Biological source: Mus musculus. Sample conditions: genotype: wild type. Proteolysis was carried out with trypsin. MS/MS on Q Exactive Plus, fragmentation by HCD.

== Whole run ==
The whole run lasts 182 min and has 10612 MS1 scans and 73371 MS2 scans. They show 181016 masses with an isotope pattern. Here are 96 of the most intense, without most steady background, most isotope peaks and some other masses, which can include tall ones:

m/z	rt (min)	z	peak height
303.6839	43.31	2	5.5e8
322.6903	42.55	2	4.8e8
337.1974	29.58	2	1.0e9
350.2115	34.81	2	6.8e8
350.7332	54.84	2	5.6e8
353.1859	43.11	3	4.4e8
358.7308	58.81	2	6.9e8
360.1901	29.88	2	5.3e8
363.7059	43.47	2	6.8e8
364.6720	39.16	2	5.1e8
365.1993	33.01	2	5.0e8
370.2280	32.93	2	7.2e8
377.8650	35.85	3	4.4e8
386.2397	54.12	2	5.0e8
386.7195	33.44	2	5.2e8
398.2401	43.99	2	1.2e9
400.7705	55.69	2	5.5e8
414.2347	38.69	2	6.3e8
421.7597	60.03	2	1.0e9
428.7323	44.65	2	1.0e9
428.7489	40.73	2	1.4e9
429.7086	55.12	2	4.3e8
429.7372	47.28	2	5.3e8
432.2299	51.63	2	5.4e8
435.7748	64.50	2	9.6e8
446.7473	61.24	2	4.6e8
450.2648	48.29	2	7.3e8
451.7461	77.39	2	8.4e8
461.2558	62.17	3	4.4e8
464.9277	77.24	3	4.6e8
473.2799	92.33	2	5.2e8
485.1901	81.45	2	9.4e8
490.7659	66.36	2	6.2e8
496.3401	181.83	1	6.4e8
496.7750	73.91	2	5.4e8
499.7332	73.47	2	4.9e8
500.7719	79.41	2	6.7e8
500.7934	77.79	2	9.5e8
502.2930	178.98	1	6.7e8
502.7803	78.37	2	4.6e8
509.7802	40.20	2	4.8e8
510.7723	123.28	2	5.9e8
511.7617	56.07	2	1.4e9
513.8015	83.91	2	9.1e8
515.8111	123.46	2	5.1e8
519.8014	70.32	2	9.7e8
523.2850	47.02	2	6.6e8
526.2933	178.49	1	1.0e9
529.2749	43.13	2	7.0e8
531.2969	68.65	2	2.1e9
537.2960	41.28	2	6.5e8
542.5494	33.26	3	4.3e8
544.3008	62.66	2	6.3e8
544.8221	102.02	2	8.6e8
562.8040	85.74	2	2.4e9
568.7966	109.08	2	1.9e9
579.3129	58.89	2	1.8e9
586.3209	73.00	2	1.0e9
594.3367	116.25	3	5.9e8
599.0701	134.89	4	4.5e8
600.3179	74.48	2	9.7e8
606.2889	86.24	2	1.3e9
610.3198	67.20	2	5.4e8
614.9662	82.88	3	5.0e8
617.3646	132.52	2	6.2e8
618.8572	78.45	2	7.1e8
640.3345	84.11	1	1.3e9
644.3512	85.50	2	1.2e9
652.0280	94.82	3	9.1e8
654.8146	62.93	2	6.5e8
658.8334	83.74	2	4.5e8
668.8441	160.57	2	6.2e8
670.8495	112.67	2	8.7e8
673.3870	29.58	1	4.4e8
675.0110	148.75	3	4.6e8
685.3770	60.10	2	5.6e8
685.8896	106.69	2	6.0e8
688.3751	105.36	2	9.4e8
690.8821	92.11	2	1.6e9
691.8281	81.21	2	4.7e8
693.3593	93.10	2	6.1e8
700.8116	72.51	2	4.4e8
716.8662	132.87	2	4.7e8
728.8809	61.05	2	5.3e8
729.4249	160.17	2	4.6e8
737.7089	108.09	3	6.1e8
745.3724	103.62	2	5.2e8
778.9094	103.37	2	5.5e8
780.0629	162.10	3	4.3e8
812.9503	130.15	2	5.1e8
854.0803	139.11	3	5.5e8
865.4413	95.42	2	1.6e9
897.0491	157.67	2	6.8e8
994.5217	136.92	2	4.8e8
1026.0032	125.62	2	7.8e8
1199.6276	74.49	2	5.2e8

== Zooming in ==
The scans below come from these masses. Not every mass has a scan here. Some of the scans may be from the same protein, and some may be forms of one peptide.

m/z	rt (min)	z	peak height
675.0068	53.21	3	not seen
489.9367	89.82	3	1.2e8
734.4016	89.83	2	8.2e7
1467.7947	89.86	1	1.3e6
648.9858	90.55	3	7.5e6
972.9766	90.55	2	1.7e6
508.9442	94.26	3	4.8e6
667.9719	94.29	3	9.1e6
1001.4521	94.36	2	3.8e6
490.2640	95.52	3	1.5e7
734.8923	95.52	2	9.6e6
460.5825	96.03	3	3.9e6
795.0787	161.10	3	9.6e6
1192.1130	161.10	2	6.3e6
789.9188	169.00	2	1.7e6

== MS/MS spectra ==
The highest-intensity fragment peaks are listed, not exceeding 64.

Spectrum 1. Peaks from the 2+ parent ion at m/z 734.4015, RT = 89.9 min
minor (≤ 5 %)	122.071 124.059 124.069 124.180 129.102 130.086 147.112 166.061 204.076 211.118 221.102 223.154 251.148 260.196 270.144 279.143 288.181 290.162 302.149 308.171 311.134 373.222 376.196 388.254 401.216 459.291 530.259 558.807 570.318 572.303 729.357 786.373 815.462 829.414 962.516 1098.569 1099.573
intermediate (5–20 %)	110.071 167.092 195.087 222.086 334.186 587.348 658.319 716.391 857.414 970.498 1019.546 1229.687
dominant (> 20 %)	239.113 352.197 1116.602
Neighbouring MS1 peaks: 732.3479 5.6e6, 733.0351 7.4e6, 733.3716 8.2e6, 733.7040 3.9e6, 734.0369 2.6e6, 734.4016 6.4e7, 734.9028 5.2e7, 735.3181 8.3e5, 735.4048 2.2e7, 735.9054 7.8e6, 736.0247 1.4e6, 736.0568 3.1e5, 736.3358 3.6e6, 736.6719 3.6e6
Suggested sequence: THLPGFVEQAGALK [confident, 99%]
Ions assigned: 239.113 [b2], 1116.602 [y11], 352.197 [b3], 1229.687 [y12], 334.186 [b3-H2O], 1019.546 [y10], 587.348 [y6], 716.391 [y7], 110.071 [imm(H)], 658.319 [internal PGFVEQ], 558.807 [y11²⁺], 530.259 [internal PGFVE], 302.149 [internal PGF], 221.102 [b2-H2O], 401.216 [internal PGFV], 211.118 [a2], 815.462 [y8], 251.148 [internal HL], 459.291 [y5], 388.254 [y4], 570.318 [y6-NH3], 129.102 [y1-H2O], 147.112 [y1], 223.154 [internal HL-CO], 1099.573 [y11-NH3], 130.086 [y1-NH3], 260.196 [y2]

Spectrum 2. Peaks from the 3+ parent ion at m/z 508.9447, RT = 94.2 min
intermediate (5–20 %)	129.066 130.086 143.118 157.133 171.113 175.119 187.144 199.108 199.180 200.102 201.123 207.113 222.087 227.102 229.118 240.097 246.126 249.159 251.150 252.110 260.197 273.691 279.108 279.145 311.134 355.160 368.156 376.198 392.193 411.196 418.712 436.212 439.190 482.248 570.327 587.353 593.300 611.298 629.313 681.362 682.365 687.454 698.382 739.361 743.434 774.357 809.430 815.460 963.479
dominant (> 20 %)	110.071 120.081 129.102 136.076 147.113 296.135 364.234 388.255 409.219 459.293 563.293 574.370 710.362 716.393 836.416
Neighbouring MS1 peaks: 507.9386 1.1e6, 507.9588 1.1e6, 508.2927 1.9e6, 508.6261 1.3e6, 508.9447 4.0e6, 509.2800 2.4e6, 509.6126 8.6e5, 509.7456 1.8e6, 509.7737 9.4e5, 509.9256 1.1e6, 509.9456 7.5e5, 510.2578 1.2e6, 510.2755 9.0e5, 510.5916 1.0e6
Suggested sequence: TH(+57.02)LPGFVEQAGALK [tentative, 40%]; alternatively (+57.02)-THLPGFVEQAGALK [doubtful, 35%]; alternatively something unlisted [doubtful, 25%]
Ions assigned, taking the likeliest candidate: 120.081 [imm(F)], 409.219 [b3], 296.135 [b2], 716.393 [y7], 147.113 [y1], 563.293 [b5], 710.362 [b6], 129.102 [y1-H2O], 110.071 [imm(H)], 459.293 [y5], 388.255 [y4], 130.086 [y1-NH3], 698.382 [y7-H2O], 587.353 [y6], 570.327 [y6-NH3], 260.197 [y2], 201.123 [internal VE-CO], 682.365 [a6], 129.066 [internal AG], 815.460 [y8], 200.102 [internal QA], 229.118 [internal VE], 809.430 [b7]

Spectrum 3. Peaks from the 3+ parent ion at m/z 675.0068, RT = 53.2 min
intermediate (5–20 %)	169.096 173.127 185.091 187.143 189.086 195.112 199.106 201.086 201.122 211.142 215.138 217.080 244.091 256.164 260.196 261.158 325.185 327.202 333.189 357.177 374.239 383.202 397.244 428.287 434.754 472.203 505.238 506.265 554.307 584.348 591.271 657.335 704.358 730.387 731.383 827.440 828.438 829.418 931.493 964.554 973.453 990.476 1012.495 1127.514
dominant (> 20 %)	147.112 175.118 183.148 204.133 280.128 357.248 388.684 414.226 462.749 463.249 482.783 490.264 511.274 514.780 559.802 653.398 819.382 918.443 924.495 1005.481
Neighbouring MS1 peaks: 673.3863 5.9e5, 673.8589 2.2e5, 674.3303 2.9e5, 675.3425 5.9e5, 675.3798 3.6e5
Suggested sequence: RK(+57.02)PDQTLDEDDPGAAPLK [doubtful, 20%]; alternatively (+57.02)-RKPDQTLDEDDPGAAPLK [doubtful, 15%]; alternatively something unlisted [leaning, 65%]
Ions assigned, taking the likeliest candidate: 653.398 [y7], 357.248 [y3], 147.112 [y1], 554.307 [b4], 1127.514 [y11], 506.265 [b8²⁺], 260.196 [y2], 383.202 [b6-H2O²⁺], 428.287 [y4], 327.202 [y7²⁺], 1012.495 [y10]

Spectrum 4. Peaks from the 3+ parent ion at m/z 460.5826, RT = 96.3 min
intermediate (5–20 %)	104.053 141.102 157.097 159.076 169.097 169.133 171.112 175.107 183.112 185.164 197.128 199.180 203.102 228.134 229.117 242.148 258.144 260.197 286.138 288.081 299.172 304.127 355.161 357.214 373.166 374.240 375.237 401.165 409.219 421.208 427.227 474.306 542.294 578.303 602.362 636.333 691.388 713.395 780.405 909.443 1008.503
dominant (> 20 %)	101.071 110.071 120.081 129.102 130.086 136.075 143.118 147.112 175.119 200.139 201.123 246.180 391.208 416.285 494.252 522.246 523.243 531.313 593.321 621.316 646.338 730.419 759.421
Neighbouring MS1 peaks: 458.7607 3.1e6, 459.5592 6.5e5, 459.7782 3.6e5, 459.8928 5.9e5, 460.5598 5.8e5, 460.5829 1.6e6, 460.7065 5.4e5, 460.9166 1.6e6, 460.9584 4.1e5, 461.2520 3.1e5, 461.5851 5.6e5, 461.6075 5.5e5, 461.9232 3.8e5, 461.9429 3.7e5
Suggested sequence: RFSMVIDN(+0.98)GIVK [confident, 99%]
Ions assigned: 522.246 [b4], 621.316 [b5], 120.081 [imm(F)], 593.321 [a5], 130.086 [y1-NH3], 494.252 [a4], 646.338 [y6], 147.112 [y1], 129.102 [y1-H2O], 531.313 [y5], 246.180 [y2], 391.208 [b3], 759.421 [y7], 416.285 [y4], 286.138 [internal N(+0.98)GI], 401.165 [internal IDN(+0.98)G], 104.053 [imm(M)], 288.081 [internal DN(+0.98)G]

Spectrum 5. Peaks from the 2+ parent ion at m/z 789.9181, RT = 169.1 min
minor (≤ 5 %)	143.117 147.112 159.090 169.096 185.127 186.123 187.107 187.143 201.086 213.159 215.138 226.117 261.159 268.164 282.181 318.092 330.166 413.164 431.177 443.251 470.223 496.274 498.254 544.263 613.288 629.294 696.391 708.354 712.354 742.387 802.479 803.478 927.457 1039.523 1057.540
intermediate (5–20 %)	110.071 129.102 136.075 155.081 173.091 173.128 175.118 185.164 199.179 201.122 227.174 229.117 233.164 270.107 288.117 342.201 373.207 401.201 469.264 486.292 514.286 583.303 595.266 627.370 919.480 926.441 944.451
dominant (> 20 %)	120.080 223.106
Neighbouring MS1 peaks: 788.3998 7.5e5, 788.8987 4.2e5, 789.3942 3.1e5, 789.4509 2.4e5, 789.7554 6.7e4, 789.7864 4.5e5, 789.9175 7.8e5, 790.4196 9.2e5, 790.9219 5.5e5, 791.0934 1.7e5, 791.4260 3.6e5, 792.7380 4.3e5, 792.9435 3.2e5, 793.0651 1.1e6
Suggested sequence: ATDLLLDDSLVSLFG [confident, 99%]
Ions assigned: 120.080 [imm(F)], 223.106 [y2], 201.122 [internal SL], 401.201 [b4], 288.117 [b3], 514.286 [b5], 270.107 [b3-H2O], 173.128 [internal SL-CO], 944.451 [b9], 373.207 [a4], 229.117 [internal DL], 926.441 [b9-H2O], 155.081 [b2-H2O], 227.174 [internal LL], 342.201 [internal DLL], 627.370 [b6], 173.091 [b2], 199.179 [internal LL-CO], 233.164 [internal LF-CO], 486.292 [a5], 185.164 [internal LV-CO], 1039.523 [b10-H2O], 213.159 [internal LV], 496.274 [b5-H2O], 330.166 [internal TDL], 431.177 [internal LDDS], 742.387 [b7], 261.159 [internal LF], 443.251 [internal TDLL], 1057.540 [b10], 169.096 [internal VS-H2O], 187.107 [internal VS], 318.092 [internal DDS]

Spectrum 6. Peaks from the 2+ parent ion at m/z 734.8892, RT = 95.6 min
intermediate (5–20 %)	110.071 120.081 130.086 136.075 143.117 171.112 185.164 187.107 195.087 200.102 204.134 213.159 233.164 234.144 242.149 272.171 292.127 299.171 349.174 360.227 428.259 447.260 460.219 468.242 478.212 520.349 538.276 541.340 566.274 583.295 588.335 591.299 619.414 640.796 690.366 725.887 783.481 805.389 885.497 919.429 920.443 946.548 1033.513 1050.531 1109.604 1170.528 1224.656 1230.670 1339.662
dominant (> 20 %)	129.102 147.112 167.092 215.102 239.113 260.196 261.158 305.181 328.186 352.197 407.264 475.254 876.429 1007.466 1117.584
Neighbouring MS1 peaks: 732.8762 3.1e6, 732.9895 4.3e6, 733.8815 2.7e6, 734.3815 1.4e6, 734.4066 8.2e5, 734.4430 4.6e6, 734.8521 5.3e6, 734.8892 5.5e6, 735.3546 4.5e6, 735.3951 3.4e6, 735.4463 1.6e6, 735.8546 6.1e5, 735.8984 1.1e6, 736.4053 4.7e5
Compared with scan 1, this peptide measures about 0.98 Da heavier. Recurring here: that scan's b2, b3, y1 and y2. Moved by the same mass: scan 1's y6 to 588.335, y11 to 1117.584, y12 to 1230.670.
Suggested sequence: THLPGFVEQ(+0.98)AGALK [tentative, 55%]; alternatively something unlisted [tentative, 45%]
Ions assigned: 239.113 [b2], 352.197 [b3], 1117.584 [y11], 129.102 [y1-H2O], 260.196 [y2], 147.112 [y1], 120.081 [imm(F)], 725.887 [precursor-H2O²⁺], 130.086 [y1-NH3], 588.335 [y6], 200.102 [internal AGA], 242.149 [internal GAL], 110.071 [imm(H)], 1230.670 [y12]

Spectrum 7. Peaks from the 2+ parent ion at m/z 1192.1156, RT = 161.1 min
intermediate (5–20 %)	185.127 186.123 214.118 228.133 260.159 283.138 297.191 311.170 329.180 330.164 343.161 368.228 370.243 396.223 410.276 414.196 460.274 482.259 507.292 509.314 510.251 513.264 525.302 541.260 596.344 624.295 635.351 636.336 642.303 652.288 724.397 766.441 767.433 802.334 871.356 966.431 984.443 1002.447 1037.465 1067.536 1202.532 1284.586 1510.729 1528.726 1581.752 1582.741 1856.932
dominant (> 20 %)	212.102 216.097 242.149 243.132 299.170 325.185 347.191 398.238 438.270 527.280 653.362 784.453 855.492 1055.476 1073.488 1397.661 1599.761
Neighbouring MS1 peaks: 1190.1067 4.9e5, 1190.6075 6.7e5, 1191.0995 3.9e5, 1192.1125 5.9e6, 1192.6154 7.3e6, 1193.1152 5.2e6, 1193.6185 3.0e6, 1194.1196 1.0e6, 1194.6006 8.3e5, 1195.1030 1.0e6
Suggested sequence: ALNVEPDGTGLTC(+57.02)SLAPNILSQL [fairly confident, 90%]
Ions assigned: 325.185 [internal PNI], 784.453 [y7], 299.170 [b3], 216.097 [internal GTG], 438.270 [internal PNIL], 242.149 [y2-H2O], 243.132 [y2-NH3], 527.280 [b5], 398.238 [b4], 1599.761 [b16], 855.492 [y8], 347.191 [y3], 653.362 [internal PNILSQ], 525.302 [internal PNILS], 260.159 [y2], 370.243 [a4], 396.223 [internal LAPN], 1582.741 [b16-NH3], 330.164 [y3-NH3], 343.161 [internal NVE], 541.260 [internal PDGTGL], 767.433 [y7-NH3], 1581.752 [b16-H2O], 510.251 [b5-NH3], 185.127 [b2], 329.180 [y3-H2O], 460.274 [y4], 766.441 [y7-H2O], 1067.536 [b11], 1856.932 [y18], 1528.726 [b15], 283.138 [internal APN]

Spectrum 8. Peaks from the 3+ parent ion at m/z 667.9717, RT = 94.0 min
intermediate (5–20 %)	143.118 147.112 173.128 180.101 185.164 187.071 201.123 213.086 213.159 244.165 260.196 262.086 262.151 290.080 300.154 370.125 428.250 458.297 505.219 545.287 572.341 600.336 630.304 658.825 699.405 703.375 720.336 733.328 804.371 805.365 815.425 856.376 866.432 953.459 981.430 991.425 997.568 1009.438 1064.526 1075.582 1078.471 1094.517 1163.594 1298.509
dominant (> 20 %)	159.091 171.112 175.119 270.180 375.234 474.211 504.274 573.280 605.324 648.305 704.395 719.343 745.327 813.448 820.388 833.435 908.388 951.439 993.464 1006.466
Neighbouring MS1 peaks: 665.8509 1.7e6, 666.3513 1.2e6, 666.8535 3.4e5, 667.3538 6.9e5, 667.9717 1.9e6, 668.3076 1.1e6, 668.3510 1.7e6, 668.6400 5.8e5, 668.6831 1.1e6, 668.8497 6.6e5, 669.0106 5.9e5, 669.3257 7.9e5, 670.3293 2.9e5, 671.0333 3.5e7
Suggested sequence: RDAMVGN(+0.98)YTC(+57.02)EVTELSR [confident, 99%]
Ions assigned: 745.327 [b7], 605.324 [y5], 704.395 [y6], 993.464 [y8], 833.435 [y7], 908.388 [b8], 175.119 [y1], 573.280 [b5], 504.274 [y4], 474.211 [b4], 375.234 [y3], 1298.509 [b11], 1094.517 [y9], 1009.438 [b9], 201.123 [internal VT], 991.425 [b9-H2O], 262.151 [y2], 630.304 [b6], 290.080 [internal C(+57.02)E], 173.128 [internal VT-CO], 505.219 [b9²⁺], 545.287 [a5], 262.086 [internal TC(+57.02)], 815.425 [y7-H2O], 187.071 [internal DA]

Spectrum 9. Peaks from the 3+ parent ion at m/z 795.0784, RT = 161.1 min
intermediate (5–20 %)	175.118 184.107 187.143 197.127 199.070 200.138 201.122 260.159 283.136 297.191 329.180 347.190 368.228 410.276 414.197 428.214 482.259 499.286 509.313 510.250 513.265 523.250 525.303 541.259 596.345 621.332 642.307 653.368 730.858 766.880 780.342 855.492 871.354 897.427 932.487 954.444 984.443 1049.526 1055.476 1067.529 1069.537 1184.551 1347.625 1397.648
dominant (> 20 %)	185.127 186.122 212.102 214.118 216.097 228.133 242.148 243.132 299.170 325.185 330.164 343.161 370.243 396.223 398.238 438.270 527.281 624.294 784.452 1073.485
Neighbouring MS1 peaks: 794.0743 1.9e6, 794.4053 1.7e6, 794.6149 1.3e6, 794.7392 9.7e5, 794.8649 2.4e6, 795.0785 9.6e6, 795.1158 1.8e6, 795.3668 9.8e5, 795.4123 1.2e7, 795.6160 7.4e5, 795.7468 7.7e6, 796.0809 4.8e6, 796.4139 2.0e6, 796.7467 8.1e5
The same neutral mass as scan 7, in a different charge state and at about the same time. The peaks in common include scan 7's b3, b4, b5, b11, y2, y3, y7 and y8.
Suggested sequence: ALNVEPDGTGLTC(+57.02)SLAPNILSQL [confident, 98%]
Ions assigned: 325.185 [internal PNI], 299.170 [b3], 216.097 [internal GTG], 784.452 [y7], 527.281 [b5], 398.238 [b4], 242.148 [y2-H2O], 438.270 [internal PNIL], 185.127 [b2], 370.243 [a4], 243.132 [y2-NH3], 396.223 [internal LAPN], 343.161 [internal NVE], 330.164 [y3-NH3], 954.444 [b10], 347.190 [y3], 855.492 [y8], 510.250 [b5-NH3], 541.259 [internal PDGTGL], 260.159 [y2], 1067.529 [b11], 525.303 [internal PNILS], 329.180 [y3-H2O], 499.286 [a5], 283.136 [internal APN], 1049.526 [b11-H2O], 897.427 [b9]

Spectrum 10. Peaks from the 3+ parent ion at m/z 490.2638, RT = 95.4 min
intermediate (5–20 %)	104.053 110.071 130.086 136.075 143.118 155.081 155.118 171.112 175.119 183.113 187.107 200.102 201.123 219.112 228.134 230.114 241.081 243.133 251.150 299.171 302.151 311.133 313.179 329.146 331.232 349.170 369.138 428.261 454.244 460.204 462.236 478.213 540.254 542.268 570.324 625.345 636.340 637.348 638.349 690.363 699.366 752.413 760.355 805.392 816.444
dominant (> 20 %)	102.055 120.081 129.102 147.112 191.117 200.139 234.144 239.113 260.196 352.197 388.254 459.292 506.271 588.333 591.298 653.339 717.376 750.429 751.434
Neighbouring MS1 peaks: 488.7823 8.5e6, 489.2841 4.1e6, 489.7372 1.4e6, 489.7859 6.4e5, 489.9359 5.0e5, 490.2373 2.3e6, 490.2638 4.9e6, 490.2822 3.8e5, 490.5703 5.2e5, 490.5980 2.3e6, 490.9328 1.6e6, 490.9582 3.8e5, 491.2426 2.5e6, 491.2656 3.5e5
Compared with scan 1, this peptide measures about 0.98 Da heavier. Recurring here: scan 1's b2, b3, y1, y2, y4 and y5. Moved by the same mass: scan 1's y6 to 588.333, y7 to 717.376, y8 to 816.444.
Suggested sequence: THLPGFVEQ(+0.98)AGALK [confident, 99%]
Ions assigned: 120.081 [imm(F)], 352.197 [b3], 653.339 [b6], 717.376 [y7], 239.113 [b2], 459.292 [y5], 588.333 [y6], 129.102 [y1-H2O], 147.112 [y1], 506.271 [b5], 388.254 [y4], 102.055 [imm(E)], 260.196 [y2], 625.345 [a6], 699.366 [y7-H2O], 110.071 [imm(H)], 130.086 [y1-NH3], 200.102 [internal AGA], 752.413 [b7], 816.444 [y8], 251.150 [internal HL], 329.146 [internal Q(+0.98)AGA], 302.151 [internal PGF], 331.232 [y3], 155.081 [internal PG]

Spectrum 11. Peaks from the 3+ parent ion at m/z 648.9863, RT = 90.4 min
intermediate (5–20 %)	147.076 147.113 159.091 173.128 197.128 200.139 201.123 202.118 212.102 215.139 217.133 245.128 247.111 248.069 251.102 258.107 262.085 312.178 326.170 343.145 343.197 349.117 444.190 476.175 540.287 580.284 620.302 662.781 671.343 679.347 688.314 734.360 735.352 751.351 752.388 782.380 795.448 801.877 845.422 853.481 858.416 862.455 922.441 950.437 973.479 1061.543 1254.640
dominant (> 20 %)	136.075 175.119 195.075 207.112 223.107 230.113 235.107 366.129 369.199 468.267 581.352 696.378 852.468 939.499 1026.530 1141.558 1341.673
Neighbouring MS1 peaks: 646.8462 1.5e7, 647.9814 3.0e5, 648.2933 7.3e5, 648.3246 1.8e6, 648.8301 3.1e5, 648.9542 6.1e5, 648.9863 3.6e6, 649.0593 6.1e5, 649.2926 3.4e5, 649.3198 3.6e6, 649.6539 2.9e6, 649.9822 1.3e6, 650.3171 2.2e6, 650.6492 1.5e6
Suggested sequence: TQLTC(+57.02)SLN(+0.98)SSGVDIVGHR [confident, 99%]
Ions assigned: 230.113 [b2], 696.378 [y6], 1141.558 [y11], 1026.530 [y10], 468.267 [y4], 369.199 [y3], 852.468 [y8], 581.352 [y5], 939.499 [y9], 175.119 [y1], 1341.673 [y13], 1254.640 [y12], 201.123 [internal SL], 795.448 [y7], 751.351 [y14²⁺], 343.197 [b3], 262.085 [internal TC(+57.02)], 215.139 [internal LT], 173.128 [internal SL-CO], 858.416 [y16²⁺], 801.877 [y15²⁺], 248.069 [internal C(+57.02)S], 312.178 [y2], 212.102 [b2-H2O], 671.343 [y13²⁺], 197.128 [internal LT-H2O], 349.117 [internal TC(+57.02)S], 679.347 [y6-NH3], 326.170 [b3-NH3], 202.118 [a2]

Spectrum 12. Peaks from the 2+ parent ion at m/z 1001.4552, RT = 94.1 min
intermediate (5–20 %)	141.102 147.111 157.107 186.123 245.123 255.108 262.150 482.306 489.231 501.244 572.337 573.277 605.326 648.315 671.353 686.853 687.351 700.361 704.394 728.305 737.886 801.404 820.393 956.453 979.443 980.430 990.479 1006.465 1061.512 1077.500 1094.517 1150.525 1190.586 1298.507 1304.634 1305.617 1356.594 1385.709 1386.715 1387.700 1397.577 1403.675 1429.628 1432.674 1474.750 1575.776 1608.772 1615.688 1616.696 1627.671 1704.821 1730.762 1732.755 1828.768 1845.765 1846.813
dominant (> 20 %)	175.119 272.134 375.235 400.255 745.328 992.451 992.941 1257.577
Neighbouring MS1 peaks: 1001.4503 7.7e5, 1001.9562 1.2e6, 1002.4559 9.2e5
Same neutral mass as scan 8, in a different charge state and at about the same time. Shared peaks include that scan's b7, b11, y1, y2, y3, y5, y6 and y9.
Suggested sequence: RDAMVGN(+0.98)YTC(+57.02)EVTELSR [confident, 99%]
Ions assigned: 992.941 [precursor-NH3²⁺], 745.328 [b7], 1257.577 [y10], 175.119 [y1], 992.451 [precursor-H2O²⁺], 272.134 [b2], 375.235 [y3], 1730.762 [y15], 1627.671 [b14], 1298.507 [b11], 1077.500 [y9-NH3], 704.394 [y6], 1429.628 [y12], 728.305 [b7-NH3], 255.108 [b2-NH3], 157.107 [y1-H2O], 245.123 [y2-NH3], 1094.517 [y9], 1845.765 [y16], 1828.768 [y16-NH3], 1397.577 [b12], 573.277 [b5], 605.326 [y5], 262.150 [y2]

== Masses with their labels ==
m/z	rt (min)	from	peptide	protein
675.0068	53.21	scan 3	RK(+57.02)PDQTLDEDDPGAAPLK (only a guess)	Bsg, if the peptide is right
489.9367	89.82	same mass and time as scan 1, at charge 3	THLPGFVEQAGALK	Prdx5
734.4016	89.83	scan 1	THLPGFVEQAGALK	Prdx5
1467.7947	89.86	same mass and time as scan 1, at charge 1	THLPGFVEQAGALK	Prdx5
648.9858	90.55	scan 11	TQLTC(+57.02)SLN(+0.98)SSGVDIVGHR	Bsg
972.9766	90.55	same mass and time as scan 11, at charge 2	TQLTC(+57.02)SLN(+0.98)SSGVDIVGHR	Bsg
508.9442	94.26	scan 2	TH(+57.02)LPGFVEQAGALK (only a guess)	Prdx5, if the peptide is right
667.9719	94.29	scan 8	RDAMVGN(+0.98)YTC(+57.02)EVTELSR	Cd47
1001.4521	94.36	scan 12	RDAMVGN(+0.98)YTC(+57.02)EVTELSR	Cd47
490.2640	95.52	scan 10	THLPGFVEQ(+0.98)AGALK	Prdx5
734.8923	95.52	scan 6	THLPGFVEQ(+0.98)AGALK (uncertain)	Prdx5, if the peptide is right
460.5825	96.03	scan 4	RFSMVIDN(+0.98)GIVK	Prdx5
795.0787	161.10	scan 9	ALNVEPDGTGLTC(+57.02)SLAPNILSQL	Prdx5
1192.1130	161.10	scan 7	ALNVEPDGTGLTC(+57.02)SLAPNILSQL	Prdx5
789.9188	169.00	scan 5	ATDLLLDDSLVSLFG	Prdx5

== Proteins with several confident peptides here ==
- Scans 1, 4, 5, 7, 9 and 10: 4 peptides of Peroxiredoxin-5, mitochondrial (Prdx5, P99029). These scans cover residues 99-112, 156-170 and 176-210 of its 210 residues. Scans 2 and 6 may belong here too.